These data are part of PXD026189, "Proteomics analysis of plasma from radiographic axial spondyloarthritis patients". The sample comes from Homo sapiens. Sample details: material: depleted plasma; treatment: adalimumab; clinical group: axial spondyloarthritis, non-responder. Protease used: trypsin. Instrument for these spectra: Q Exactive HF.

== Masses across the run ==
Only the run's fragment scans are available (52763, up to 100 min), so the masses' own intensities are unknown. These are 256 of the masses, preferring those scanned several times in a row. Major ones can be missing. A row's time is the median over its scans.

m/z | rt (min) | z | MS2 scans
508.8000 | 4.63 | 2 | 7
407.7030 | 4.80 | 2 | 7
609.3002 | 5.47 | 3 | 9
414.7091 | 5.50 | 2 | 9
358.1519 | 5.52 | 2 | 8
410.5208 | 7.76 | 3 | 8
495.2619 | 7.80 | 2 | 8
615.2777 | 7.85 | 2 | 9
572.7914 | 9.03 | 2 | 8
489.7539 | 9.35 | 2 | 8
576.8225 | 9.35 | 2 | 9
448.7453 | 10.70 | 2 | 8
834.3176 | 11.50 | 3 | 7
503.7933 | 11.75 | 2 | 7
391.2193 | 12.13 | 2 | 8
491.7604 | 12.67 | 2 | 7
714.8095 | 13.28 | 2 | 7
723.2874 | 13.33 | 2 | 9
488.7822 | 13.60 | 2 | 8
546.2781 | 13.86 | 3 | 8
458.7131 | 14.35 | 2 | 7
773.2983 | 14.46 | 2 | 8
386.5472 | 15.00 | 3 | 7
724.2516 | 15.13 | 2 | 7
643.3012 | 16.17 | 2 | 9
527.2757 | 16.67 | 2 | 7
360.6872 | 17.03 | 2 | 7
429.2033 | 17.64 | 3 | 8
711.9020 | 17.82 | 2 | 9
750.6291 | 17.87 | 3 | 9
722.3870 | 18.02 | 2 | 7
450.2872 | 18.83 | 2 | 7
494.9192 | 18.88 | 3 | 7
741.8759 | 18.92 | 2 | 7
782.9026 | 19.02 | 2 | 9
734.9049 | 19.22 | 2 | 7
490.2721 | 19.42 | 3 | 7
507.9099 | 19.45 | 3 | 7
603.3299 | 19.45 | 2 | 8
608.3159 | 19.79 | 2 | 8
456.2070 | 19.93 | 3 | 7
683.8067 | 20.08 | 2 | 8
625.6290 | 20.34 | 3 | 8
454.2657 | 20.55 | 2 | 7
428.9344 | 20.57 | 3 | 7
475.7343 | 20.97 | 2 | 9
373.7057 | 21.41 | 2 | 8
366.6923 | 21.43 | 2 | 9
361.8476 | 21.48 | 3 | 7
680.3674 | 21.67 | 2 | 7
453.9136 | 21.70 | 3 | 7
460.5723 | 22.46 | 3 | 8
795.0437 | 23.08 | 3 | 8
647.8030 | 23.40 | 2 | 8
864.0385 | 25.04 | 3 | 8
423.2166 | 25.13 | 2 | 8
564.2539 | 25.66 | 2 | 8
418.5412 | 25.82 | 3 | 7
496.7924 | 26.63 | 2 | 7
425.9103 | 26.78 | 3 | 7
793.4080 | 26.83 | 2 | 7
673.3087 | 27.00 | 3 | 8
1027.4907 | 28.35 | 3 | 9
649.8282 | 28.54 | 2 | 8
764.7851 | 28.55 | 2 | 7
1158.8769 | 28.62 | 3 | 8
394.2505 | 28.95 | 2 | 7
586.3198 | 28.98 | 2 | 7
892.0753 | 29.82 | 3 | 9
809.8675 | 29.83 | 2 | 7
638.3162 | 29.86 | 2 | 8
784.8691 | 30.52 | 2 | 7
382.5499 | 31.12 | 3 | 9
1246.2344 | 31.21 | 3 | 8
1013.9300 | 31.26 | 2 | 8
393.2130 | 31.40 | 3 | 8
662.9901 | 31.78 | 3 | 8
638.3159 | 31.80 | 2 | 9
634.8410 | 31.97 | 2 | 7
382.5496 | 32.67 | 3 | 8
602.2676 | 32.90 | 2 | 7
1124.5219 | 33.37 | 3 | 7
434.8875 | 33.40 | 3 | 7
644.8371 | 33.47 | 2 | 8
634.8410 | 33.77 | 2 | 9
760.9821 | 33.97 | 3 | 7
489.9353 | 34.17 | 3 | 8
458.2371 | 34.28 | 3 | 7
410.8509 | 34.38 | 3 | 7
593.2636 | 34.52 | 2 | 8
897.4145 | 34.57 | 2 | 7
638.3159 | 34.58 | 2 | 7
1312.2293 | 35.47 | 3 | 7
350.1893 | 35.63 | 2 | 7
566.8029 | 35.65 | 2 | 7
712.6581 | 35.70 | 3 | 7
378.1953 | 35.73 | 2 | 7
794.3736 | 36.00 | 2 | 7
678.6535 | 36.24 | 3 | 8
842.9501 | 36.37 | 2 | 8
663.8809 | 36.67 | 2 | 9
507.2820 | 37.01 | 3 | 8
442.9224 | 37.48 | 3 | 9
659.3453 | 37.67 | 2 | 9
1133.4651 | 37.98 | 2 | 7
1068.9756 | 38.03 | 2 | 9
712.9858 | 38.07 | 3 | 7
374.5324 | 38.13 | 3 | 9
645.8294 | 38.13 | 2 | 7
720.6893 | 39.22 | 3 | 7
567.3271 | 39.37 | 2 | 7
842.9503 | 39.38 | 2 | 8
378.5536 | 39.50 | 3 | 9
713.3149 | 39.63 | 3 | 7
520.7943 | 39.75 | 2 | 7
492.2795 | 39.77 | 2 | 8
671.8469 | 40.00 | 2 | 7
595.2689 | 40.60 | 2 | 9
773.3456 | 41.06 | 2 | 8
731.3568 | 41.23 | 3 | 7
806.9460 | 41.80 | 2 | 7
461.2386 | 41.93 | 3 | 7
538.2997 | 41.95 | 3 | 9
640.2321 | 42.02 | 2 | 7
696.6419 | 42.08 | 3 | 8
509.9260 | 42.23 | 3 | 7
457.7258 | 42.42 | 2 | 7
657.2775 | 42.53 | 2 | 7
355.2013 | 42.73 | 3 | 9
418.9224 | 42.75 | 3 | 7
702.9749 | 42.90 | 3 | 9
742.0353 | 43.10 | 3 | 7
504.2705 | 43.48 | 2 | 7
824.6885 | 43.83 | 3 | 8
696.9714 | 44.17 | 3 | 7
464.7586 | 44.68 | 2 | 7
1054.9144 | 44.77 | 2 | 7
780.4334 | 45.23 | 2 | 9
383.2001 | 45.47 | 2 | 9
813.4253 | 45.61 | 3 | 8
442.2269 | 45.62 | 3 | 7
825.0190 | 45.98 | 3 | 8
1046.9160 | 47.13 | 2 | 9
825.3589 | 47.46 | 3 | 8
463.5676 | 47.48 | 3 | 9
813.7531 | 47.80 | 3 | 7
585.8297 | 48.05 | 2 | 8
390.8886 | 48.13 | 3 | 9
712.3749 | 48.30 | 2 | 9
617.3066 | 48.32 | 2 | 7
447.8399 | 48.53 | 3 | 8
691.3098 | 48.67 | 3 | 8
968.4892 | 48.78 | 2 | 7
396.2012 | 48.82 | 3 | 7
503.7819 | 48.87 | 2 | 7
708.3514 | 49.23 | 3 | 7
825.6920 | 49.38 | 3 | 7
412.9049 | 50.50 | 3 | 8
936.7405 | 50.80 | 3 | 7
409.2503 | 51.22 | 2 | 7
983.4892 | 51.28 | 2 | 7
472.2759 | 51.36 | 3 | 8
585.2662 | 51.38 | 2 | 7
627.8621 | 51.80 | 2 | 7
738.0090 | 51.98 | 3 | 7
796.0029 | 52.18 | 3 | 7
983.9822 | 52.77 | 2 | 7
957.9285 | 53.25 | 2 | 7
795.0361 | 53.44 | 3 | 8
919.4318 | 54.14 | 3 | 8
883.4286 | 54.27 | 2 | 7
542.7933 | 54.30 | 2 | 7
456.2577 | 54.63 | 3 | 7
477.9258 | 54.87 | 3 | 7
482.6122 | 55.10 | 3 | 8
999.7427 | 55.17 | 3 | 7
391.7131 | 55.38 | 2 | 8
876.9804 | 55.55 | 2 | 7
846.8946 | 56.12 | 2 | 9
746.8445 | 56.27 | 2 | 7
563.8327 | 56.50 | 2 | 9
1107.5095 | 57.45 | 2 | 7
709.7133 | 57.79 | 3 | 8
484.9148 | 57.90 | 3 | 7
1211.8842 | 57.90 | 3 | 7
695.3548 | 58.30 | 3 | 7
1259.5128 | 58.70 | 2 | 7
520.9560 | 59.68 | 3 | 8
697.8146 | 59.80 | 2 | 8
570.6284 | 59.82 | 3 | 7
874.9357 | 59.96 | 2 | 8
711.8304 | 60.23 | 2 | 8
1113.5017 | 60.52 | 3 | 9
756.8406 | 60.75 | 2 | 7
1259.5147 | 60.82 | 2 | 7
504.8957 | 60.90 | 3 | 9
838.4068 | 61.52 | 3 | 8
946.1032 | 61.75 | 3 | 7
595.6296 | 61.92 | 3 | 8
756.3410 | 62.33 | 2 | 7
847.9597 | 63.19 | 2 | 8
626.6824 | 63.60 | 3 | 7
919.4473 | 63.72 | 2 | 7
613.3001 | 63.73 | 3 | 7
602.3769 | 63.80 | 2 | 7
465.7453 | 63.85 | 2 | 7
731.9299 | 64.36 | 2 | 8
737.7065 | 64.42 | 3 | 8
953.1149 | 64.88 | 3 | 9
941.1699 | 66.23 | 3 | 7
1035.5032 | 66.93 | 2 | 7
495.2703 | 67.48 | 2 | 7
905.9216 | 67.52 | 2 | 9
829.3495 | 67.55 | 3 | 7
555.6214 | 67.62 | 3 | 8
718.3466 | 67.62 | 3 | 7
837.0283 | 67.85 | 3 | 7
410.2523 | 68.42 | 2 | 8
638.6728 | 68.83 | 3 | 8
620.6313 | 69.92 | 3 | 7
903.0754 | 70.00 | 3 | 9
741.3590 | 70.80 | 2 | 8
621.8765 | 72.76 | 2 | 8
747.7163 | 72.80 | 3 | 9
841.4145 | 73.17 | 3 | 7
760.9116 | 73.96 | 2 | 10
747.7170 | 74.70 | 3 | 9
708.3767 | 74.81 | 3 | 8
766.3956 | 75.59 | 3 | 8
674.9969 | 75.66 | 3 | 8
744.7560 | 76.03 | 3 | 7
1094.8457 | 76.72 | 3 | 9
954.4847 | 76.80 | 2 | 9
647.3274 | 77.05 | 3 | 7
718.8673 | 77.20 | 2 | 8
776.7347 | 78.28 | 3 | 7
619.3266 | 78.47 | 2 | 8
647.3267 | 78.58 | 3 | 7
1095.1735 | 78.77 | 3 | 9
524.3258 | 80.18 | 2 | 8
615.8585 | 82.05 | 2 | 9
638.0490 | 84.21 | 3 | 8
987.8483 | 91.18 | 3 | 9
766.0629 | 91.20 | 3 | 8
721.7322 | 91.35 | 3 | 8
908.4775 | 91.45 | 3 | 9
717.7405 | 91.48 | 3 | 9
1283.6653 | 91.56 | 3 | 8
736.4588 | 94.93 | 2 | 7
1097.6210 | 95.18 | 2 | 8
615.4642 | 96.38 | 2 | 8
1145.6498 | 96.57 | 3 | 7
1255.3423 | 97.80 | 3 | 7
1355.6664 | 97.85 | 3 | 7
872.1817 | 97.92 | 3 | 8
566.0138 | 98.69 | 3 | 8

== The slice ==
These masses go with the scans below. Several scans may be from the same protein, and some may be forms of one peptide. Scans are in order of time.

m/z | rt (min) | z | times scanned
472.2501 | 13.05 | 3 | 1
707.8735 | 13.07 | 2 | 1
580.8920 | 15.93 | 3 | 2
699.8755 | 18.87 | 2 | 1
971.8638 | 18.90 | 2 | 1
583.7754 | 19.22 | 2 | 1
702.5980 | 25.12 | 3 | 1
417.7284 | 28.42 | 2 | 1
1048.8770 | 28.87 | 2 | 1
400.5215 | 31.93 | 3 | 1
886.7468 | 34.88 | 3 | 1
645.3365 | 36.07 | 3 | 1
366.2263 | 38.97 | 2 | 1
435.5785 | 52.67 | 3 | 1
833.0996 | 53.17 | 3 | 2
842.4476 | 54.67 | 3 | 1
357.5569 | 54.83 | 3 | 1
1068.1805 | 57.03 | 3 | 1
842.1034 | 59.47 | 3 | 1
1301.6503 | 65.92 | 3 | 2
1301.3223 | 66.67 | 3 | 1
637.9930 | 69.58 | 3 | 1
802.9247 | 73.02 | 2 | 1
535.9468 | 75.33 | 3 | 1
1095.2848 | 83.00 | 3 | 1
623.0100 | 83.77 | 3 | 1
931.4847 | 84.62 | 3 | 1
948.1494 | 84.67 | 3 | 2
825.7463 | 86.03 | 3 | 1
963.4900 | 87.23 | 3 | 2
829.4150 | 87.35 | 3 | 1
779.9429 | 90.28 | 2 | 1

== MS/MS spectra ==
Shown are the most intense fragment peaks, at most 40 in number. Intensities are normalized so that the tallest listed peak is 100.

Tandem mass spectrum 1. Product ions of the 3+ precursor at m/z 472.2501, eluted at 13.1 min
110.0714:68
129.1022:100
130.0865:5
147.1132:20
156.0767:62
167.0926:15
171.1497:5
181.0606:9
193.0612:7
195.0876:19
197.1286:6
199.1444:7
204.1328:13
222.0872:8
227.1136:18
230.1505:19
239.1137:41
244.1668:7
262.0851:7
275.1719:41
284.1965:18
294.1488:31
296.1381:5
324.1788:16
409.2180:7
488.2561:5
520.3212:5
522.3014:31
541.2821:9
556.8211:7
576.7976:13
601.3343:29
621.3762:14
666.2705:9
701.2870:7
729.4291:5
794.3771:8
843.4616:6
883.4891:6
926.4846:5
Top candidate: THGLLVKQEDM[Oxidation]K (prob. 0.99)
Source protein: Alpha-2-macroglobulin (A2M, P01023)
Fragment assignments:
* 110.0714 = immonium H
* 129.1022 = y1-H2O+
* 130.0865 = y1-NH3+
* 147.1132 = y1+
* 230.1505 = y2-CH4SO+
* 239.1137 = b2+
* 284.1965 = internal-GLL
* 294.1488 = y2+
* 296.1381 = b3+
* 409.2180 = b4+
* 522.3014 = b5+
* 621.3762 = b6+
* 666.2705 = y5+
* 794.3771 = y6+

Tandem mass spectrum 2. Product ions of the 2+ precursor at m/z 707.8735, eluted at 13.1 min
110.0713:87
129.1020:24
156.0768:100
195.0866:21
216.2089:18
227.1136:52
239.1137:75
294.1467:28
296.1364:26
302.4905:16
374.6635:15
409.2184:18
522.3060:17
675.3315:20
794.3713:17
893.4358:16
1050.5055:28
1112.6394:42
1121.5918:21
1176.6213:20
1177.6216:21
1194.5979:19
The same neutral mass as scan 1, in a different charge state and at about the same time. The peaks in common include that scan's b2+, b3+, b4+, b5+, y2+ and y6+.
Top candidate: THGLLVKQEDM[Oxidation]K (prob. 0.99)
Source protein: Alpha-2-macroglobulin (A2M, P01023)
Fragment assignments:
* 110.0713 = immonium H
* 129.1020 = y1-H2O+
* 195.0866 = internal-HG
* 239.1137 = b2+
* 294.1467 = y2+
* 296.1364 = b3+
* 409.2184 = b4+
* 522.3060 = b5+
* 794.3713 = y6+
* 893.4358 = y7+
* 1121.5918 = b10+
* 1176.6213 = y10+
* 1177.6216 = y10+ M+1

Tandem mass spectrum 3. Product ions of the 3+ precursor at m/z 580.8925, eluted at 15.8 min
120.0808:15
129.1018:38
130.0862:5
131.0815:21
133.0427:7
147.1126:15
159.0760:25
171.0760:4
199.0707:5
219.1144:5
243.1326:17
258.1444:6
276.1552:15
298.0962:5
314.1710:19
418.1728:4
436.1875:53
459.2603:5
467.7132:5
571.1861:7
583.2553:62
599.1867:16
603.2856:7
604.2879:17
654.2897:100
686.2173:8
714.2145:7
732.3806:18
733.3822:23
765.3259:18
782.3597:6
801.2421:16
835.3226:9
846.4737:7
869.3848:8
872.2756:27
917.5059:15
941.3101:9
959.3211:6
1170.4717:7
Top candidate: ASDC[Carbamidomethyl]HGEDSQAFC[Carbamidomethyl]EK (prob. 0.99)
Source protein: Alpha-2-macroglobulin (A2M, P01023)
Fragment assignments:
* 120.0808 = immonium F
* 129.1018 = y1-H2O+
* 130.0862 = y1-NH3+
* 131.0815 = a2+
* 133.0427 = immonium C(cam)
* 147.1126 = y1+
* 159.0760 = b2+
* 219.1144 = internal-AF
* 258.1444 = y2-H2O+
* 276.1552 = y2+
* 298.0962 = internal-C[Carbamidomethyl]H
* 418.1728 = y3-H2O+
* 436.1875 = y3+
* 571.1861 = b5+
* 583.2553 = y4+
* 654.2897 = y5+
* 765.3259 = y6-NH3+
* 782.3597 = y6+
* 835.3226 = y14++
* 869.3848 = y7+
* 872.2756 = b8+
* 941.3101 = b9-H2O+
* 959.3211 = b9+
* 1170.4717 = y10+

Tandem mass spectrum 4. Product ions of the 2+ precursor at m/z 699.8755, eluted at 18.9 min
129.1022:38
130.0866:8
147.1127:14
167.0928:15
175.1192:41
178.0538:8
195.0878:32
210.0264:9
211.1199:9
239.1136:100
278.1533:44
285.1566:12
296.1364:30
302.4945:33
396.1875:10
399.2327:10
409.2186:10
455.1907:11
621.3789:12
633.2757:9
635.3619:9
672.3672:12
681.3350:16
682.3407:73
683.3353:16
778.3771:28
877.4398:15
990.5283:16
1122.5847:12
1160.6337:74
Relative to scan 1, this peptide measures about 15.99 Da lighter. The peaks in common include that scan's b2+, b3+, b4+ and y1+. Shifted by that mass: scan 1's y2+ to 278.1533, y6+ to 778.3771.
Top candidate: THGLLVKQEDMK (prob. 0.99)
Source protein: Alpha-2-macroglobulin (A2M, P01023)
Fragment assignments:
* 129.1022 = y1-H2O+
* 130.0866 = y1-NH3+
* 147.1127 = y1+
* 167.0928 = internal-HG-CO
* 195.0878 = internal-HG
* 211.1199 = a2+
* 239.1136 = b2+
* 278.1533 = y2+
* 296.1364 = b3+
* 409.2186 = b4+
* 778.3771 = y6+
* 877.4398 = y7+
* 990.5283 = y8+
* 1160.6337 = y10+

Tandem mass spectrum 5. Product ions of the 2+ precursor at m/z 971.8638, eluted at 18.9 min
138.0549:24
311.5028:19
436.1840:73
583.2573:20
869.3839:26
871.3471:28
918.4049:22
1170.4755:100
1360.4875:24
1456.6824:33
Relative to scan 3, this peptide measures about 202.06 Da heavier. The peaks in common include that scan's y3+, y4+, y7+ and y10+.
Top candidate: SDASDC[Carbamidomethyl]HGEDSQAFC[Carbamidomethyl]EK (prob. 0.90)
Source protein: Alpha-2-macroglobulin (A2M, P01023)
Fragment assignments:
* 436.1840 = y3+
* 583.2573 = y4+
* 869.3839 = y7+
* 1170.4755 = y10+
* 1360.4875 = b13+

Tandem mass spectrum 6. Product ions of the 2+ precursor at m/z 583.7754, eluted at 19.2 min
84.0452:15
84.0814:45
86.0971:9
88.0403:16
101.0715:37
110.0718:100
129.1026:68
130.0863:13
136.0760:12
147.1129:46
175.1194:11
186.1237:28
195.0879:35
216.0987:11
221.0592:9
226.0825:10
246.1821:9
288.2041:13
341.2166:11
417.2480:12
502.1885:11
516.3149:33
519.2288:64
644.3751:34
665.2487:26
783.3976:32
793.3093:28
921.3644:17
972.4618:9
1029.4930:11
Top candidate: HGC[Carbamidomethyl]FYQQVK (prob. 0.99)
Source protein: Alpha-2-macroglobulin (A2M, P01023)
Fragment assignments:
* 84.0452 = immonium Q-NH3
* 84.0814 = immonium K-NH3
* 101.0715 = immonium Q
* 110.0718 = immonium H
* 129.1026 = y1-H2O+
* 130.0863 = y1-NH3+
* 136.0760 = immonium Y
* 147.1129 = y1+
* 195.0879 = b2+
* 246.1821 = y2+
* 502.1885 = b4+
* 665.2487 = b5+
* 793.3093 = b6+
* 921.3644 = b7+
* 972.4618 = y7+
* 1029.4930 = y8+

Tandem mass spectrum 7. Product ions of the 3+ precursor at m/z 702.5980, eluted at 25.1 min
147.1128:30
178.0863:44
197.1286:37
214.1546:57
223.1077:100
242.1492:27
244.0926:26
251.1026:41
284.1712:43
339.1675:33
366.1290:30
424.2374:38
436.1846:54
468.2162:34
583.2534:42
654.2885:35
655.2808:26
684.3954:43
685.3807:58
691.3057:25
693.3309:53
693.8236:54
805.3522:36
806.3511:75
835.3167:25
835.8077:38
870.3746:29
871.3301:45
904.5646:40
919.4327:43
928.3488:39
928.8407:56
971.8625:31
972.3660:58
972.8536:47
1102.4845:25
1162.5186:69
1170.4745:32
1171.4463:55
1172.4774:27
Against scan 5, this peptide measures about 163.06 Da heavier. Recurring here: that scan's y3+, y4+ and y10+.
Top candidate: YSDASDC[Carbamidomethyl]HGEDSQAFC[Carbamidomethyl]EK (prob. 0.99)
Source protein: Alpha-2-macroglobulin (A2M, P01023)
Fragment assignments:
* 147.1128 = y1+
* 223.1077 = a2+
* 251.1026 = b2+
* 366.1290 = b3+
* 436.1846 = y3+
* 583.2534 = y4+
* 654.2885 = y5+
* 835.3167 = y14++
* 835.8077 = b15++
* 928.3488 = y16++
* 971.8625 = y17++
* 972.3660 = y17++ M+1
* 1170.4745 = y10+

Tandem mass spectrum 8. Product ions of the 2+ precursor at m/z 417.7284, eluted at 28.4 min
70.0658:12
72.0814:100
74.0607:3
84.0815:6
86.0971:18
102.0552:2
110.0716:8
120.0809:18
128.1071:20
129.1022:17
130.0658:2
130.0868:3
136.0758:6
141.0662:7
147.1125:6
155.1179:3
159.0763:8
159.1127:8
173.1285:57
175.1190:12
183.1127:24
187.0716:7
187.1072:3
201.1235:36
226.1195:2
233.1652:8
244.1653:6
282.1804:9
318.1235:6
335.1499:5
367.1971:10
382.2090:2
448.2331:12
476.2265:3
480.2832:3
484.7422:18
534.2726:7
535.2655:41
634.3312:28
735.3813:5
Top candidate: VTVSIC[Carbamidomethyl]R (prob. 0.99)
Source protein: Alpha-2-macroglobulin (A2M, P01023)
Fragment assignments:
* 72.0814 = immonium V
* 74.0607 = immonium T
* 86.0971 = immonium L/I
* 159.1127 = internal-VS-CO
* 173.1285 = a2+
* 175.1190 = y1+
* 183.1127 = b2-H2O+
* 187.1072 = internal-VS
* 201.1235 = b2+
* 282.1804 = b3-H2O+
* 318.1235 = y2-NH3+
* 335.1499 = y2+
* 448.2331 = y3+
* 535.2655 = y4+
* 634.3312 = y5+
* 735.3813 = y6+

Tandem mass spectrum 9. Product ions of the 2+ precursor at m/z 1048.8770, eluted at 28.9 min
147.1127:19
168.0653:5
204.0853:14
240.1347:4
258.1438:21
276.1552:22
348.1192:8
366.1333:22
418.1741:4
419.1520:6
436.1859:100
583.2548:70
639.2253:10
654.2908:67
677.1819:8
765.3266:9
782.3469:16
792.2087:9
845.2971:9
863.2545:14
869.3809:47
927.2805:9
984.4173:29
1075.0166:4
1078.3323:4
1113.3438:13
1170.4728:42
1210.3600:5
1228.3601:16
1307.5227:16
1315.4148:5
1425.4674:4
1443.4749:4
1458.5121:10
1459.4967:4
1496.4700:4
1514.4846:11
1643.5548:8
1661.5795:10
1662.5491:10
Compared with scan 7, this peptide measures about 9.03 Da lighter. Recurring here: scan 7's b3+, y1+, y3+, y4+, y5+ and y10+.
Top candidate: YSDASDC[Trioxidation]HGEDSQAFC[Carbamidomethyl]EK (prob. 0.90)
Source protein: Alpha-2-macroglobulin (A2M, P01023)
Fragment assignments:
* 147.1127 = y1+
* 258.1438 = y2-H2O+
* 276.1552 = y2+
* 348.1192 = b3-H2O+
* 366.1333 = b3+
* 418.1741 = y3-H2O+
* 419.1520 = b4-H2O+
* 436.1859 = y3+
* 583.2548 = y4+
* 639.2253 = b6+
* 654.2908 = y5+
* 765.3266 = y6-NH3+
* 782.3469 = y6+
* 869.3809 = y7+
* 927.2805 = b8+
* 984.4173 = y8+
* 1113.3438 = b10+
* 1170.4728 = y10+
* 1210.3600 = b11-H2O+
* 1228.3601 = b11+
* 1307.5227 = y11+
* 1315.4148 = b12+
* 1425.4674 = b13-H2O+
* 1443.4749 = b13+
* 1458.5121 = y12+
* 1496.4700 = b14-H2O+
* 1514.4846 = b14+
* 1643.5548 = b15-H2O+
* 1661.5795 = b15+

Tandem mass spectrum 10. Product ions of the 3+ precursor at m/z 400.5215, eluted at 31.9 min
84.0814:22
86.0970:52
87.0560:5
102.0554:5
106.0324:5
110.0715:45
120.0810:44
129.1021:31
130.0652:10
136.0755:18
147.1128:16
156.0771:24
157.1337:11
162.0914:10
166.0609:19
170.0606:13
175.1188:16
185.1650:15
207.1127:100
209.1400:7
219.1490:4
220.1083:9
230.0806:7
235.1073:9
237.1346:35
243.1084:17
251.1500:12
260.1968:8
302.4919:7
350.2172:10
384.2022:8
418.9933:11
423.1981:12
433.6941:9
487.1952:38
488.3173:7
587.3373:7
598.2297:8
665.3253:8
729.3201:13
Top candidate: SFVHLEPM[Oxidation]SH (prob. 0.95)
Source protein: Alpha-2-macroglobulin (A2M, P01023)
Fragment assignments:
* 86.0970 = immonium L/I
* 102.0554 = immonium E
* 110.0715 = immonium H
* 120.0810 = immonium F
* 156.0771 = y1+
* 207.1127 = a2+
* 209.1400 = internal-VH-CO
* 235.1073 = b2+
* 237.1346 = internal-VH
* 243.1084 = y2+
* 251.1500 = internal-HL
* 350.2172 = internal-VHL
* 384.2022 = internal-FVH
* 423.1981 = y4-CH4SO+
* 433.6941 = y7++
* 487.1952 = y4+
* 598.2297 = y5-H2O+
* 665.3253 = y6-CH4SO+
* 729.3201 = y6+

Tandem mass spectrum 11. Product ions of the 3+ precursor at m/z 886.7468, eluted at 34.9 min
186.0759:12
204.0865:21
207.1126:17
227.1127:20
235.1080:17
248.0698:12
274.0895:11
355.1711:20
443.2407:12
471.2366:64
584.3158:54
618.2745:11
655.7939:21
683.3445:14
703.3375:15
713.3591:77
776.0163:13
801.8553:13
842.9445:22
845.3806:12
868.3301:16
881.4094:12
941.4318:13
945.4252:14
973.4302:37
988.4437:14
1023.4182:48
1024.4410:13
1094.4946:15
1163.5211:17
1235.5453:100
Top candidate: SFVHLEPM[Oxidation]SHELPC[Carbamidomethyl]GHTQTVQAH (prob. 0.85)
Source protein: Alpha-2-macroglobulin (A2M, P01023)
Fragment assignments:
* 207.1126 = a2+
* 227.1127 = y2+
* 235.1080 = b2+
* 355.1711 = y3+
* 443.2407 = a4+
* 471.2366 = b4+
* 584.3158 = b5+
* 618.2745 = y11++
* 655.7939 = b11++
* 683.3445 = y6+
* 703.3375 = b12-H2O++
* 713.3591 = b6+
* 941.4318 = y17-CH4SO++
* 973.4302 = y17++
* 988.4437 = b17++
* 1094.4946 = y19++
* 1163.5211 = b10-H2O+
* 1235.5453 = y11+

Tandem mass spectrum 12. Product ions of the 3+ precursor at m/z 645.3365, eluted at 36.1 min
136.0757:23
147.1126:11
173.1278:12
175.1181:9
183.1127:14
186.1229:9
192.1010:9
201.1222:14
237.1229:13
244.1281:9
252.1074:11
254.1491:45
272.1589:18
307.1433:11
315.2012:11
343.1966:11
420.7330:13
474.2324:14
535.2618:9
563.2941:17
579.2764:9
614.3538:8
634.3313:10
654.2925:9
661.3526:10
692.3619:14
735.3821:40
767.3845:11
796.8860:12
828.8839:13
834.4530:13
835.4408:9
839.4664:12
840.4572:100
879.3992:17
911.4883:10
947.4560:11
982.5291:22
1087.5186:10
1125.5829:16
Compared with scan 8, the neutral mass is about 1099.55 Da heavier. Recurring here: scan 8's y1+, y4+, y5+ and y6+.
Top candidate: YTYGKPVPGHVTVSIC[Carbamidomethyl]R (prob. 0.99)
Source protein: Alpha-2-macroglobulin (A2M, P01023)
Fragment assignments:
* 136.0757 = immonium Y
* 175.1181 = y1+
* 237.1229 = a2+
* 254.1491 = internal-VPG
* 535.2618 = y4+
* 563.2941 = y10++
* 634.3313 = y5+
* 661.3526 = y12++
* 735.3821 = y6+
* 834.4530 = y7+
* 835.4408 = y15++
* 1125.5829 = y10+

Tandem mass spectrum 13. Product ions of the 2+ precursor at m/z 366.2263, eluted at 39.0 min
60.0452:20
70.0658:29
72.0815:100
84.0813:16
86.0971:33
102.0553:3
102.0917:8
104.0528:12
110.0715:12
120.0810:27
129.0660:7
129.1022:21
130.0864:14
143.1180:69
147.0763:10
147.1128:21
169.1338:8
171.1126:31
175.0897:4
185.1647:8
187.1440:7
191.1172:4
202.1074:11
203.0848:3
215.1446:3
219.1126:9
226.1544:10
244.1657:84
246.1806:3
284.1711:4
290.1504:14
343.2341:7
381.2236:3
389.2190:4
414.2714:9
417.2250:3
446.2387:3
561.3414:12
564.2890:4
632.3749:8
Top candidate: VAFAVPK (prob. 0.99)
Source protein: Alpha-2-macroglobulin (A2M, P01023)
Fragment assignments:
* 70.0658 = immonium P
* 72.0815 = immonium V
* 84.0813 = immonium K-NH3
* 120.0810 = immonium F
* 129.1022 = y1-H2O+
* 130.0864 = y1-NH3+
* 143.1180 = a2+
* 147.1128 = y1+
* 171.1126 = b2+
* 191.1172 = internal-AF-CO
* 219.1126 = internal-AF
* 226.1544 = y2-H2O+
* 244.1657 = y2+
* 290.1504 = internal-AFA
* 343.2341 = y3+
* 389.2190 = b4+
* 414.2714 = y4+
* 561.3414 = y5+
* 632.3749 = y6+

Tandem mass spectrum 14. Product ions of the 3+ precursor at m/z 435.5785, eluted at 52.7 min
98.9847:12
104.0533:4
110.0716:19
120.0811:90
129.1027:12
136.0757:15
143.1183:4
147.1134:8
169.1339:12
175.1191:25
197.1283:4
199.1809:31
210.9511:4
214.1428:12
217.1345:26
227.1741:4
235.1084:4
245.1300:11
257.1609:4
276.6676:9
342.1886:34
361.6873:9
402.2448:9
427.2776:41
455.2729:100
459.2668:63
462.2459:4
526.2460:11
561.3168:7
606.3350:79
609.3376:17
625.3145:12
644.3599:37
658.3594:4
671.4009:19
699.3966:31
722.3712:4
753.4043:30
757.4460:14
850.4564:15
Top candidate: RQGIPFFGQVR (prob. 0.99)
Source protein: Alpha-2-macroglobulin (A2M, P01023)
Fragment assignments:
* 120.0811 = immonium F
* 175.1191 = y1+
* 217.1345 = internal-PF-CO
* 245.1300 = internal-PF
* 257.1609 = y2-NH3+
* 276.6676 = b5++
* 342.1886 = b3+
* 402.2448 = y3+
* 427.2776 = a4+
* 455.2729 = b4+
* 459.2668 = y4+
* 606.3350 = y5+
* 671.4009 = a6+
* 699.3966 = b6+
* 753.4043 = y6+
* 850.4564 = y7+

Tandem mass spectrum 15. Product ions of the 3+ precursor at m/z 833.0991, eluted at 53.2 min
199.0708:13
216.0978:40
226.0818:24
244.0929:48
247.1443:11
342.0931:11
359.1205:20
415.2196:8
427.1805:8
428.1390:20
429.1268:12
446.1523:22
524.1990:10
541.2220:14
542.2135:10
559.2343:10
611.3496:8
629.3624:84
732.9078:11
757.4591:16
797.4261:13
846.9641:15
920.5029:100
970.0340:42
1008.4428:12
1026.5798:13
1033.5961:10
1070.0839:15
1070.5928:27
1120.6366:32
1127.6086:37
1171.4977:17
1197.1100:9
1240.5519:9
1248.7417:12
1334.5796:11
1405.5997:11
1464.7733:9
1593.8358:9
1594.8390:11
Top candidate: NEDSLVFVQ[Deamidated]TDKSIYKPGQTVK (prob. 0.99)
Source protein: Alpha-2-macroglobulin (A2M, P01023)
Fragment assignments:
* 216.0978 = a2+
* 226.0818 = b2-H2O+
* 244.0929 = b2+
* 247.1443 = internal-VF
* 342.0931 = b3-NH3+
* 359.1205 = b3+
* 415.2196 = internal-DSLV
* 428.1390 = b4-H2O+
* 429.1268 = b4-NH3+
* 446.1523 = b4+
* 541.2220 = b5-H2O+
* 542.2135 = b5-NH3+
* 559.2343 = b5+
* 611.3496 = y6-H2O+
* 629.3624 = y6+
* 732.9078 = y13++
* 757.4591 = y7+
* 797.4261 = y14++
* 846.9641 = y15++
* 970.0340 = y17++
* 1026.5798 = y18++
* 1033.5961 = y9+
* 1070.0839 = y19++
* 1070.5928 = y19++ M+1
* 1120.6366 = y10+
* 1127.6086 = y20++
* 1248.7417 = y11+
* 1593.8358 = y14+
* 1594.8390 = y14+ M+1

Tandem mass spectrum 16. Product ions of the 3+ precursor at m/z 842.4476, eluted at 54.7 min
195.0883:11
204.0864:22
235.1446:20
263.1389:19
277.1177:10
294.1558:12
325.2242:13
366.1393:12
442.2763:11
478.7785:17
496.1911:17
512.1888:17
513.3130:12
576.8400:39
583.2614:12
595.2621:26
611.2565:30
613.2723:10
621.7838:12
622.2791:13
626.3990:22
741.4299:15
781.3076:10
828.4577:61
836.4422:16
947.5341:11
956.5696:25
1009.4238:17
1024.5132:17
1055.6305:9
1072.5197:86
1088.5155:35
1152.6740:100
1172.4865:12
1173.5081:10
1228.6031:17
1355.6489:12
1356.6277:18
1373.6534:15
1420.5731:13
Top candidate: QEDMKGHFSISIPVKSDIAPVAR (prob. 0.90)
Source protein: Alpha-2-macroglobulin (A2M, P01023)
Fragment assignments:
* 195.0883 = internal-GH
* 325.2242 = internal-PVK
* 442.2763 = y4+
* 478.7785 = y9++
* 513.3130 = y5+
* 576.8400 = y11++
* 621.7838 = b11-H2O++
* 622.2791 = b11-NH3++
* 626.3990 = y6+
* 741.4299 = y7+
* 828.4577 = y8+
* 836.4422 = p-H2O+++
* 947.5341 = y18++
* 956.5696 = y9+
* 1055.6305 = y10+
* 1152.6740 = y11+
* 1355.6489 = b12-H2O+
* 1356.6277 = b12-NH3+
* 1373.6534 = b12+

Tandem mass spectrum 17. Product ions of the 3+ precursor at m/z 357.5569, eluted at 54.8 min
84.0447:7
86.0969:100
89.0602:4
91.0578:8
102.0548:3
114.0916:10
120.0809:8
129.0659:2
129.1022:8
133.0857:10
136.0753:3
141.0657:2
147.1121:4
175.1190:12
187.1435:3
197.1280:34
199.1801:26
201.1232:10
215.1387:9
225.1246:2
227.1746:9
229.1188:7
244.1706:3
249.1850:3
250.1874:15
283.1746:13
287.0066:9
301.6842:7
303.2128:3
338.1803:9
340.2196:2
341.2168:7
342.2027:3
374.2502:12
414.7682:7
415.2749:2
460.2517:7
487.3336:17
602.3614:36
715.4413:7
Top candidate: ELLLDLAKR (prob. 0.50) or ELILDIAKR (prob. 0.50)
These differ only by I and L, which have the same mass.
Source protein: Inhibin beta C chain (INHBC, P55103) (or a close relative)
Fragment assignments, assuming the first:
* 84.0447 = immonium E-H2O
* 86.0969 = immonium L/I
* 102.0548 = a1+
* 175.1190 = y1+
* 199.1801 = internal-LL-CO
* 201.1232 = internal-LD-CO
* 215.1387 = a2+
* 225.1246 = b2-H2O+
* 227.1746 = internal-LL
* 229.1188 = internal-LD
* 244.1706 = y4++
* 301.6842 = y5++
* 303.2128 = y2+
* 342.2027 = internal-LLD
* 374.2502 = y3+
* 414.7682 = y7++
* 487.3336 = y4+
* 602.3614 = y5+
* 715.4413 = y6+

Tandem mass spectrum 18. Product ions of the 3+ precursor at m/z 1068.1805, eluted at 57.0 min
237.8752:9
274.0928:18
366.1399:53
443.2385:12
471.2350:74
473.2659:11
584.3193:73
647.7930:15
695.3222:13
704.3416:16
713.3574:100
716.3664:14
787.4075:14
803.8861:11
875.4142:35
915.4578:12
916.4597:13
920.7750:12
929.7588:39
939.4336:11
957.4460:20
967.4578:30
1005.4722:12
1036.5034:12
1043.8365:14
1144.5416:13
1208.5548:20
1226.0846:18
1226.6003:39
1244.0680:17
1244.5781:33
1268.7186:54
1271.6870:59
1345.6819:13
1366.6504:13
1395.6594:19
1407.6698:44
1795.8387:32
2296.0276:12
Compared with scan 11, this peptide measures about 544.30 Da heavier. The peaks in common include scan 11's b4+, b5+ and b6+. Moved by the same mass, divided by the ion's charge: scan 11's y19++ to 1366.6504 (y24++ here).
Top candidate: SFVHLEPMSHELPC[Carbamidomethyl]GHTQTVQAHYILNG (prob. 0.90)
Source protein: Alpha-2-macroglobulin (A2M, P01023)
Fragment assignments:
* 443.2385 = a4+
* 471.2350 = b4+
* 584.3193 = b5+
* 647.7930 = b11++
* 695.3222 = b12-H2O++
* 704.3416 = b12++
* 713.3574 = b6+
* 716.3664 = y6+
* 787.4075 = y7+
* 915.4578 = y8+
* 916.4597 = y8+ M+1
* 1144.5416 = b20++
* 1208.5548 = b21++
* 1226.6003 = y11-NH3+
* 1244.0680 = b22++
* 1244.5781 = b22++ M+1
* 1366.6504 = y24++
* 1407.6698 = b12+
* 1795.8387 = y16+

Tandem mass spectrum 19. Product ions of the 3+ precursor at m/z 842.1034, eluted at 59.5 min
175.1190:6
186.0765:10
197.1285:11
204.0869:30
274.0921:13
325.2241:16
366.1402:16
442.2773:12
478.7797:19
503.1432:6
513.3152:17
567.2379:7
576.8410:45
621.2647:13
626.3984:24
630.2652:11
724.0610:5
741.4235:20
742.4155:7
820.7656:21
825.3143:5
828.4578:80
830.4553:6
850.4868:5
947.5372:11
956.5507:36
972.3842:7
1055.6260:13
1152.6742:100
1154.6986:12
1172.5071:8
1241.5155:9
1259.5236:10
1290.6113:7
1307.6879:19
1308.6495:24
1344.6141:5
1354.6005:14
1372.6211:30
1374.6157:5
Against scan 16, the neutral mass is about 1.03 Da lighter. The peaks in common include scan 16's y7+, y8+, y9+, y9++, y10+, y11+, y11++ and y18++. Moved by the same mass: that scan's b12+ to 1372.6211.
Top candidate: [Gln->pyro-Glu]-QEDM[Oxidation]KGHFSISIPVKSDIAPVAR (prob. 0.99)
Source protein: Alpha-2-macroglobulin (A2M, P01023)
Fragment assignments:
* 175.1190 = y1+
* 197.1285 = internal-PV
* 325.2241 = internal-PVK
* 442.2773 = y4+
* 478.7797 = y9++
* 503.1432 = b4+
* 513.3152 = y5+
* 567.2379 = b5-CH4SO+
* 576.8410 = y11++
* 621.2647 = b11-H2O++
* 626.3984 = y6+
* 630.2652 = b11++
* 741.4235 = y7+
* 820.7656 = p-CH4SO+++
* 825.3143 = b7+
* 828.4578 = y8+
* 850.4868 = y16++
* 947.5372 = y18++
* 956.5507 = y9+
* 972.3842 = b8+
* 1055.6260 = y10+
* 1152.6742 = y11+
* 1172.5071 = b10+
* 1241.5155 = b11-H2O+
* 1259.5236 = b11+
* 1354.6005 = b12-H2O+
* 1372.6211 = b12+

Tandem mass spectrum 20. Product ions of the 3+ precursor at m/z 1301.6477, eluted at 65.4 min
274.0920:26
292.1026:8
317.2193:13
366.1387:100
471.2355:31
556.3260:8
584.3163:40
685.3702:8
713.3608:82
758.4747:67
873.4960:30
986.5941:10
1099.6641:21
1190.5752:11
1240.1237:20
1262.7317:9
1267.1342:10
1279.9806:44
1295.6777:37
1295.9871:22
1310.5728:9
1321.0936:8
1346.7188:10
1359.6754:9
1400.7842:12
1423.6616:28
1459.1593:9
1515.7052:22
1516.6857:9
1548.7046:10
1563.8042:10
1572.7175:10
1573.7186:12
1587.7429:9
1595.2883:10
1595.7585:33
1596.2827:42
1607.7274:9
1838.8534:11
Top candidate: SFVHLEPM[Oxidation]SHELPC[Carbamidomethyl]GHTQTVQAHYILN[Deamidated]GGTLLGLK as its M+1 isotope (prob. 0.55) or SFVHLEPM[Oxidation]SHELPC[Carbamidomethyl]GHTQTVQ[Deamidated]AHYILN[Deamidated]GGTLLGLK (prob. 0.15) or SFVHLEPM[Oxidation]SHELPC[Carbamidomethyl]GHTQ[Deamidated]TVQAHYILN[Deamidated]GGTLLGLK (prob. 0.15)
Source protein: Alpha-2-macroglobulin (A2M, P01023)
Fragment assignments, assuming the first:
* 317.2193 = y3+
* 471.2355 = b4+
* 556.3260 = a5+
* 584.3163 = b5+
* 713.3608 = b6+
* 758.4747 = y8+
* 873.4960 = y9+
* 986.5941 = y10+
* 1099.6641 = y11+
* 1240.1237 = y23++
* 1262.7317 = y12+
* 1279.9806 = p-CH4SO+++
* 1310.5728 = b11+
* 1423.6616 = b12+
* 1572.7175 = b27++
* 1595.2883 = y29++

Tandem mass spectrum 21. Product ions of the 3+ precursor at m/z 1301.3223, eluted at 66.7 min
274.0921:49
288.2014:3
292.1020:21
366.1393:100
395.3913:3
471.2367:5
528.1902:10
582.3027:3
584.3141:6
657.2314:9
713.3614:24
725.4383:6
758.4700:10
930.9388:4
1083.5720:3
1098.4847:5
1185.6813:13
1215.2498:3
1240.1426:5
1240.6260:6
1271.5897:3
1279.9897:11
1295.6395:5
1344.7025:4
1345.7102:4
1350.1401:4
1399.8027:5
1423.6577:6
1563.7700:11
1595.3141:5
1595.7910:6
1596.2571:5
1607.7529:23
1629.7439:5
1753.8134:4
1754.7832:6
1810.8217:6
Top candidate: SFVHLEPM[Oxidation]SHELPC[Carbamidomethyl]GHTQTVQAHYILN[Deamidated]GGTLLGLK (prob. 0.45)
Source protein: Alpha-2-macroglobulin (A2M, P01023), if the peptide is right
Fragment assignments:
* 471.2367 = b4+
* 584.3141 = b5+
* 713.3614 = b6+
* 758.4700 = y8+
* 1240.1426 = y23++
* 1279.9897 = p-CH4SO+++
* 1295.6395 = p-NH3+++
* 1399.8027 = y13+
* 1423.6577 = b12+
* 1595.3141 = y29++
* 1629.7439 = b29++
* 1810.8217 = b16-CH4SO+

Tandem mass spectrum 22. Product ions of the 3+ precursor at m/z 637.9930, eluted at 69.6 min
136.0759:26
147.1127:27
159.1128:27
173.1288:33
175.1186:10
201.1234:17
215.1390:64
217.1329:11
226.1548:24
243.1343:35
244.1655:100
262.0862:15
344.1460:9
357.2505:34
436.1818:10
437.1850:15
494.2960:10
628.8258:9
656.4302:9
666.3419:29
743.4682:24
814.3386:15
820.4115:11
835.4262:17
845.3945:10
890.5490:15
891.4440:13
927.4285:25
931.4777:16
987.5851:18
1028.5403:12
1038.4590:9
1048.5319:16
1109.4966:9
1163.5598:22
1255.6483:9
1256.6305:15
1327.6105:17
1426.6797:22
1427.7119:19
Top candidate: LEAENDVLHC[Carbamidomethyl]VAFAVPK (prob. 0.80)
Source protein: Alpha-2-macroglobulin (A2M, P01023), if the peptide is right
Fragment assignments:
* 147.1127 = y1+
* 215.1390 = a2+
* 226.1548 = y2-H2O+
* 243.1343 = b2+
* 244.1655 = y2+
* 835.4262 = y15++
* 1028.5403 = y9+

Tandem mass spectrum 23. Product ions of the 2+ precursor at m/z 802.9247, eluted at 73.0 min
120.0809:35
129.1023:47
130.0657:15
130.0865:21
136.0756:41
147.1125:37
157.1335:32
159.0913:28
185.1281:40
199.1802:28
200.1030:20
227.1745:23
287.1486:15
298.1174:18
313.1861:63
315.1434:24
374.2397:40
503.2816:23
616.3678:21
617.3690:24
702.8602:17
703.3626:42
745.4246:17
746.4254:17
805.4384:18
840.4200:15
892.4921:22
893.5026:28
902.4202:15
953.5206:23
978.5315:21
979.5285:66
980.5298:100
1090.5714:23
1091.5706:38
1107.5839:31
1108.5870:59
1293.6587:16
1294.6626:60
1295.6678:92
Top candidate: IAQWQSFQLEGGLK (prob. 0.99)
Source protein: Alpha-2-macroglobulin (A2M, P01023)
Fragment assignments:
* 120.0809 = immonium F
* 129.1023 = y1-H2O+
* 130.0865 = y1-NH3+
* 147.1125 = y1+
* 157.1335 = a2+
* 159.0913 = immonium W
* 185.1281 = b2+
* 313.1861 = b3+
* 374.2397 = y4+
* 503.2816 = y5+
* 616.3678 = y6+
* 978.5315 = y9+

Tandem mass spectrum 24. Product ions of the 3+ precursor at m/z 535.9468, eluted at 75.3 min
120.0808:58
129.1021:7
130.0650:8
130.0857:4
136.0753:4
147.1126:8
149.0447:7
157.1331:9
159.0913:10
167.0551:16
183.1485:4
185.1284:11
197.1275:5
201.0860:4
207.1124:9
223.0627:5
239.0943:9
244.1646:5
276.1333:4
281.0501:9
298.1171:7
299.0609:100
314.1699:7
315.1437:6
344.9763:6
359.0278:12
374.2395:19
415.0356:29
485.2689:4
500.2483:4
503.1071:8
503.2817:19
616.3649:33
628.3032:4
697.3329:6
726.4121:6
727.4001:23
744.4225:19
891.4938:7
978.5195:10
Against scan 23, the neutral mass is about 0.98 Da heavier. The peaks in common include scan 23's b2+, y1+, y4+, y5+, y6+ and y9+. Shifted by that mass: that scan's b3+ to 314.1699.
Top candidate: IAQ[Deamidated]WQSFQLEGGLK (prob. 0.98)
Source protein: Alpha-2-macroglobulin (A2M, P01023)
Fragment assignments:
* 120.0808 = immonium F
* 129.1021 = y1-H2O+
* 130.0857 = y1-NH3+
* 147.1126 = y1+
* 157.1331 = a2+
* 159.0913 = immonium W
* 185.1284 = b2+
* 201.0860 = internal-AQ[Deamidated]
* 276.1333 = internal-FQ
* 314.1699 = b3+
* 315.1437 = internal-WQ
* 374.2395 = y4+
* 485.2689 = y5-H2O+
* 500.2483 = b4+
* 503.2817 = y5+
* 616.3649 = y6+
* 628.3032 = b5+
* 697.3329 = b6-H2O+
* 726.4121 = y7-H2O+
* 727.4001 = y7-NH3+
* 744.4225 = y7+
* 891.4938 = y8+
* 978.5195 = y9+

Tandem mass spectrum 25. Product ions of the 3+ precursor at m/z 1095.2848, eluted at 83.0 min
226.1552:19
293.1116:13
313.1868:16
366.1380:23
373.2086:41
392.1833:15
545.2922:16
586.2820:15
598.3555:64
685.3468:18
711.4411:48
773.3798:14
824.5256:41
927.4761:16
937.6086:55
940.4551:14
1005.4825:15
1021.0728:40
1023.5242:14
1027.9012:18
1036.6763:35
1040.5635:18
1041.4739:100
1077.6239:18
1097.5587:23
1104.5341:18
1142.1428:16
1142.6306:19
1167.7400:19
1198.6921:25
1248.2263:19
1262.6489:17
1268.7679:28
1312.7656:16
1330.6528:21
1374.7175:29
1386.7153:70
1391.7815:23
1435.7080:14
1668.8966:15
Top candidate: LWKNVILC[Carbamidomethyl]LPKSYIALLHYWEFLFSK as its M+2 isotope (prob. 0.45) or LWKN[Deamidated]VILC[Carbamidomethyl]LPKSYIALLHYWEFLFSK as its M+1 isotope (prob. 0.05)
Deamidation and a 13C precursor both add about 1 Da.
Source protein: TPR and ankyrin repeat-containing protein 1 (TRANK1, O15050), if the peptide is right
Fragment assignments, assuming the first:
* 685.3468 = y10++

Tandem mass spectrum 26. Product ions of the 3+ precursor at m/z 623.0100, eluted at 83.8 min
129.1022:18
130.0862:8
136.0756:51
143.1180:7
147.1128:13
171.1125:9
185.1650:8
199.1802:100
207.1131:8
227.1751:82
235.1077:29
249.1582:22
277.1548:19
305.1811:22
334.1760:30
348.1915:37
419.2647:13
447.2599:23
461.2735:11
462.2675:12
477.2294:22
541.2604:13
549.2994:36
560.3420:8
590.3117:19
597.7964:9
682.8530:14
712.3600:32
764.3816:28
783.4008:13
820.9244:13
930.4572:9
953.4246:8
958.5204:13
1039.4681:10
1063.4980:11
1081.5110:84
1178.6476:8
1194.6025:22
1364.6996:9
Top candidate: LLIYAVLPTGDVIGDSAK + a sodium ion in place of a proton (+21.982 Da) (site open) (prob. 0.90)
Source protein: Alpha-2-macroglobulin (A2M, P01023)
Fragment assignments:
* 129.1022 = y1-H2O+
* 130.0862 = y1-NH3+
* 136.0756 = immonium Y
* 143.1180 = internal-AV-CO
* 147.1128 = y1+
* 171.1125 = internal-AV
* 199.1802 = a2+
* 207.1131 = internal-YA-CO
* 227.1751 = b2+
* 235.1077 = internal-YA
* 249.1582 = internal-IY-CO
* 277.1548 = internal-IY
* 305.1811 = y3+
* 334.1760 = internal-YAV
* 348.1915 = internal-IYA
* 447.2599 = internal-IYAV
* 461.2735 = internal-LIYA
* 477.2294 = y5+
* 541.2604 = y11++
* 590.3117 = y6+
* 597.7964 = y12++
* 682.8530 = y14++
* 764.3816 = y15++
* 820.9244 = y16++
* 1063.4980 = y11-H2O+
* 1081.5110 = y11+
* 1178.6476 = b11+
* 1194.6025 = y12+
* 1364.6996 = y14+

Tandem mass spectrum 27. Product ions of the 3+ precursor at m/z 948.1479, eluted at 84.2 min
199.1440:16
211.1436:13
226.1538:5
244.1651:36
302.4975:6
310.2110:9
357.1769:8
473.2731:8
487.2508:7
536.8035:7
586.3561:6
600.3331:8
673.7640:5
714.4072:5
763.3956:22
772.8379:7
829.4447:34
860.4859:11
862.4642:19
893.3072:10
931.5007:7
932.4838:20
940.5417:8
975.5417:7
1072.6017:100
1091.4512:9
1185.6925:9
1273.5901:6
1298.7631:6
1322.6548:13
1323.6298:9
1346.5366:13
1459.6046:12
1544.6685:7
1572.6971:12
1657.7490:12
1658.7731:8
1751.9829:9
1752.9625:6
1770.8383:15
Top candidate: VVSM[Dioxidation]DENFHPLNELIPLVYIQDPK (prob. 0.80)
Source protein: Alpha-2-macroglobulin (A2M, P01023), if the peptide is right
Fragment assignments:
* 199.1440 = b2+
* 211.1436 = internal-PL
* 226.1538 = y2-H2O+
* 244.1651 = y2+
* 310.2110 = internal-PLV
* 357.1769 = internal-LNE
* 473.2731 = internal-PLVY
* 487.2508 = y4+
* 536.8035 = y9++
* 586.3561 = internal-PLVYI
* 600.3331 = y5+
* 714.4072 = y12++
* 763.3956 = y6+
* 772.8379 = b13++
* 862.4642 = y7+
* 975.5417 = y8+
* 1072.6017 = y9+
* 1091.4512 = b9+
* 1185.6925 = y10+
* 1298.7631 = y11+
* 1322.6548 = y22++
* 1544.6685 = b13+
* 1657.7490 = b14+
* 1751.9829 = y15+
* 1770.8383 = b15+

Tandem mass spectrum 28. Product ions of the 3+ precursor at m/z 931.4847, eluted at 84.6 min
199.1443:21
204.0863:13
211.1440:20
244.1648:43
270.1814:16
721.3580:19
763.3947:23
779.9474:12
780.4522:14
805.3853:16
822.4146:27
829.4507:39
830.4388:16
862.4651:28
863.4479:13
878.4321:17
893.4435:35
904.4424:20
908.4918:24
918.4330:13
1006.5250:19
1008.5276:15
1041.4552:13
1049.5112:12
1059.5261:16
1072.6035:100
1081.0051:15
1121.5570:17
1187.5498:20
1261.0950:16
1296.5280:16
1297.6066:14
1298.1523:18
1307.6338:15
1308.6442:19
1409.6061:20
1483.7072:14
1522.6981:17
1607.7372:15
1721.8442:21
Top candidate: VVSMD[Dehydrated]ENFHPLNELIPLVYIQDPK (prob. 0.20) or VVSMDE[Dehydrated]NFHPLNELIPLVYIQDPK (prob. 0.10) or VVS[Dehydrated]MDENFHPLNELIPLVYIQDPK (prob. 0.10)
These differ only in where the modification sits.
Source protein: Alpha-2-macroglobulin (A2M, P01023), if the peptide is right
Fragment assignments, assuming the first:
* 199.1443 = b2+
* 244.1648 = y2+
* 763.3947 = y6+
* 862.4651 = y7+
* 1006.5250 = b18-H2O++
* 1041.4552 = b9+
* 1072.6035 = y9+
* 1607.7372 = b14+

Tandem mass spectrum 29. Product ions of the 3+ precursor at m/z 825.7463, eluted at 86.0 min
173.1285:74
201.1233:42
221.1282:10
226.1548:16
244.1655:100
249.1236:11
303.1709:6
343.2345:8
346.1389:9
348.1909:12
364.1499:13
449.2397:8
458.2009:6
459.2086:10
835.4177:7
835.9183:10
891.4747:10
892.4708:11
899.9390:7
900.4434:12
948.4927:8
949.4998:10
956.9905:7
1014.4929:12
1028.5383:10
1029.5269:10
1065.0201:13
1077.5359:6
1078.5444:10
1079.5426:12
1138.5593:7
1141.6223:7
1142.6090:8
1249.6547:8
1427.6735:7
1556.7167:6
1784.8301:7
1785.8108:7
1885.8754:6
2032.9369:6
Top candidate: SLFTDLEAENDVLHC[Carbamidomethyl]VAFAVPK (prob. 0.90)
Source protein: Alpha-2-macroglobulin (A2M, P01023)
Fragment assignments:
* 173.1285 = a2+
* 201.1233 = b2+
* 221.1282 = internal-FT-CO
* 226.1548 = y2-H2O+
* 244.1655 = y2+
* 249.1236 = internal-FT
* 343.2345 = y3+
* 346.1389 = internal-FTD-H2O
* 348.1909 = b3+
* 364.1499 = internal-FTD
* 449.2397 = b4+
* 459.2086 = internal-TDLE
* 835.4177 = y15++
* 835.9183 = y15++ M+1
* 891.4747 = y8+
* 892.4708 = y8+ M+1
* 899.9390 = y16++
* 900.4434 = y16++ M+1
* 1028.5383 = y9+
* 1141.6223 = y10+

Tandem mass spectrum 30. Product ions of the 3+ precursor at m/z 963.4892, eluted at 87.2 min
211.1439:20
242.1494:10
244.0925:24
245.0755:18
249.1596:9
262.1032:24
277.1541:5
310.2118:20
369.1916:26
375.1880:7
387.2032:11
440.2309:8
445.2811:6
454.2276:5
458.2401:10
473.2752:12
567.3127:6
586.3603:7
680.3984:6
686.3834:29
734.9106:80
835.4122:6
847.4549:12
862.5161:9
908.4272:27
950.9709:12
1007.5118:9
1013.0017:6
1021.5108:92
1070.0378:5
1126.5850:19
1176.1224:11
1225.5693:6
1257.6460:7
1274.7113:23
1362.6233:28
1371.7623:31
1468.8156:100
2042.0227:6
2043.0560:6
Top candidate: FRVVSMDENFHPLNELIPLVYIQD (prob. 0.90)
Source protein: Alpha-2-macroglobulin (A2M, P01023)
Fragment assignments:
* 244.0925 = y2-H2O+
* 245.0755 = y2-NH3+
* 262.1032 = y2+
* 310.2118 = internal-PLV
* 375.1880 = y3+
* 454.2276 = internal-PLNE
* 473.2752 = internal-PLVY
* 567.3127 = internal-PLNEL
* 586.3603 = internal-PLVYI
* 680.3984 = internal-PLNELI
* 835.4122 = b7+
* 847.4549 = y7+
* 908.4272 = b15++
* 1013.0017 = b17-NH3++
* 1021.5108 = b17++
* 1070.0378 = b18++
* 1126.5850 = b19++
* 1176.1224 = b20++
* 1225.5693 = b10+
* 1257.6460 = b21++
* 1362.6233 = b11+
* 2042.0227 = b17+

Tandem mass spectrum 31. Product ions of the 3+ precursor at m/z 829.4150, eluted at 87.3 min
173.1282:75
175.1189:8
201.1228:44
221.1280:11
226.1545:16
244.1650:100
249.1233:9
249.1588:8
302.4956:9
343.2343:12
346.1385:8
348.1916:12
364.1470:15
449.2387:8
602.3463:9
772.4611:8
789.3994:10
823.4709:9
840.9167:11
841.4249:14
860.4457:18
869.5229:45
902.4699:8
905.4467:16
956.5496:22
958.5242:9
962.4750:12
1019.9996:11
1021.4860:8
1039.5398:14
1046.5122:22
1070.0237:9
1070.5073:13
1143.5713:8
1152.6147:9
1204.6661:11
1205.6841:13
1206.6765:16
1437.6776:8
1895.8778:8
Top candidate: SLFEKYVFIGLYEKMEQVPK with a calcium ion in place of two protons (+37.947 Da) (unlocalised) (prob. 0.40)
Source protein: TPR and ankyrin repeat-containing protein 1 (TRANK1, O15050), if the peptide is right
Fragment assignments:
* 173.1282 = a2+
* 201.1228 = b2+
* 226.1545 = y2-H2O+
* 244.1650 = y2+
* 343.2343 = y3+
* 348.1916 = b3+
* 1070.0237 = y17++
* 1143.5713 = y18++

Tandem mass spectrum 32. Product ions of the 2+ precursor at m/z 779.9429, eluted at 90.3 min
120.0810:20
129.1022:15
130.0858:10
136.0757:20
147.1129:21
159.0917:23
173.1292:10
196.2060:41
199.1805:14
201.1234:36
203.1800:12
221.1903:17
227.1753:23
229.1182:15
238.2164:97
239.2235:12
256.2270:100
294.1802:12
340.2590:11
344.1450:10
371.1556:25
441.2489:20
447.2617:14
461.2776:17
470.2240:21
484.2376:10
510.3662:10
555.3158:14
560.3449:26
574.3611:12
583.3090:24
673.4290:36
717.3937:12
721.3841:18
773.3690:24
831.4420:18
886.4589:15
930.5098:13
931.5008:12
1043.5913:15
Against scan 26, the neutral mass is about 308.14 Da lighter. Shared peaks include that scan's b2+. Moved by the same mass: scan 26's y11+ to 773.3690 (y8+ here), y12+ to 886.4589 (y9+ here).
Top candidate: LLIYAVLPTGDVIGD (prob. 0.75)
Source protein: Alpha-2-macroglobulin (A2M, P01023), if the peptide is right
Fragment assignments:
* 136.0757 = immonium Y
* 199.1805 = a2+
* 227.1753 = b2+
* 340.2590 = b3+
* 574.3611 = b5+
* 673.4290 = b6+
* 773.3690 = y8+
* 886.4589 = y9+

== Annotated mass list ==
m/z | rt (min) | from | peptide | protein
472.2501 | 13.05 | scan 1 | THGLLVKQEDM[Oxidation]K | A2M
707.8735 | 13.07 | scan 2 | THGLLVKQEDM[Oxidation]K | A2M
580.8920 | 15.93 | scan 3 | ASDC[Carbamidomethyl]HGEDSQAFC[Carbamidomethyl]EK | A2M
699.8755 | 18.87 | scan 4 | THGLLVKQEDMK | A2M
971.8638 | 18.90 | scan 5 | SDASDC[Carbamidomethyl]HGEDSQAFC[Carbamidomethyl]EK | A2M
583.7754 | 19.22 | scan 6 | HGC[Carbamidomethyl]FYQQVK | A2M
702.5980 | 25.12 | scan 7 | YSDASDC[Carbamidomethyl]HGEDSQAFC[Carbamidomethyl]EK | A2M
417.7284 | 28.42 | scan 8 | VTVSIC[Carbamidomethyl]R | A2M
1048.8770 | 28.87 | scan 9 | YSDASDC[Trioxidation]HGEDSQAFC[Carbamidomethyl]EK | A2M
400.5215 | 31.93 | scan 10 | SFVHLEPM[Oxidation]SH | A2M
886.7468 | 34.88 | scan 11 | SFVHLEPM[Oxidation]SHELPC[Carbamidomethyl]GHTQTVQAH | A2M
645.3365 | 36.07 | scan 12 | YTYGKPVPGHVTVSIC[Carbamidomethyl]R | A2M
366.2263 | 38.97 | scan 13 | VAFAVPK | A2M
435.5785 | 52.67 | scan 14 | RQGIPFFGQVR | A2M
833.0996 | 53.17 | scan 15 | NEDSLVFVQ[Deamidated]TDKSIYKPGQTVK | A2M
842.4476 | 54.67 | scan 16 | QEDMKGHFSISIPVKSDIAPVAR | A2M
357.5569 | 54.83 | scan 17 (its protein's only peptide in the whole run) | ELLLDLAKR (I or L uncertain) | INHBC (or a close relative) (rests on one peptide)
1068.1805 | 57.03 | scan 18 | SFVHLEPMSHELPC[Carbamidomethyl]GHTQTVQAHYILNG | A2M
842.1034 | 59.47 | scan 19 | [Gln->pyro-Glu]-QEDM[Oxidation]KGHFSISIPVKSDIAPVAR | A2M
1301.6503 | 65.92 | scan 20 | SFVHLEPM[Oxidation]SHELPC[Carbamidomethyl]GHTQTVQAHYILN[Deamidated]GGTLLGLK as its M+1 isotope (modification uncertain) | A2M
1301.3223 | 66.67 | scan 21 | SFVHLEPM[Oxidation]SHELPC[Carbamidomethyl]GHTQTVQAHYILN[Deamidated]GGTLLGLK (only a guess) | A2M, if the peptide is right
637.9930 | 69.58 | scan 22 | LEAENDVLHC[Carbamidomethyl]VAFAVPK (uncertain) | A2M, if the peptide is right
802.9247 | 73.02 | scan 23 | IAQWQSFQLEGGLK | A2M
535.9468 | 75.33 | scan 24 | IAQ[Deamidated]WQSFQLEGGLK | A2M
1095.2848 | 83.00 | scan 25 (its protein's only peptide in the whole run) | LWKNVILC[Carbamidomethyl]LPKSYIALLHYWEFLFSK as its M+2 isotope (only a guess) | TRANK1, if the peptide is right (rests on one peptide)
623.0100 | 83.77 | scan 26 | LLIYAVLPTGDVIGDSAK + a sodium ion in place of a proton (+21.982 Da) (site open) | A2M
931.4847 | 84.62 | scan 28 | VVSMD[Dehydrated]ENFHPLNELIPLVYIQDPK (only a guess) | A2M, if the peptide is right
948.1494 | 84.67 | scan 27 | VVSM[Dioxidation]DENFHPLNELIPLVYIQDPK (uncertain) | A2M, if the peptide is right
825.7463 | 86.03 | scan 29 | SLFTDLEAENDVLHC[Carbamidomethyl]VAFAVPK | A2M
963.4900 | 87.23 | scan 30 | FRVVSMDENFHPLNELIPLVYIQD | A2M
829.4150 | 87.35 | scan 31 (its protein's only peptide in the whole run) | SLFEKYVFIGLYEKMEQVPK and a calcium ion in place of two protons (+37.947 Da), position not fixed by the fragments (only a guess) | TRANK1, if the peptide is right (rests on one peptide)
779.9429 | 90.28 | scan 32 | LLIYAVLPTGDVIGD (uncertain) | A2M, if the peptide is right

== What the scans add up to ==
- Scans 1, 2, 3, 4, 5, 6, 7, 8, 9, 10, 11, 12, 13, 14, 15, 16, 18, 19, 20, 23, 24, 26, 29 and 30: 19 peptides of Alpha-2-macroglobulin (A2M, P01023). These scans cover residues 72-93, 124-169, 175-188, 254-270, 272-289, 297-305, 360-370, 457-491 and 510-557 of its 1474 residues. Scans 21, 22, 27, 28 and 32 may belong here too.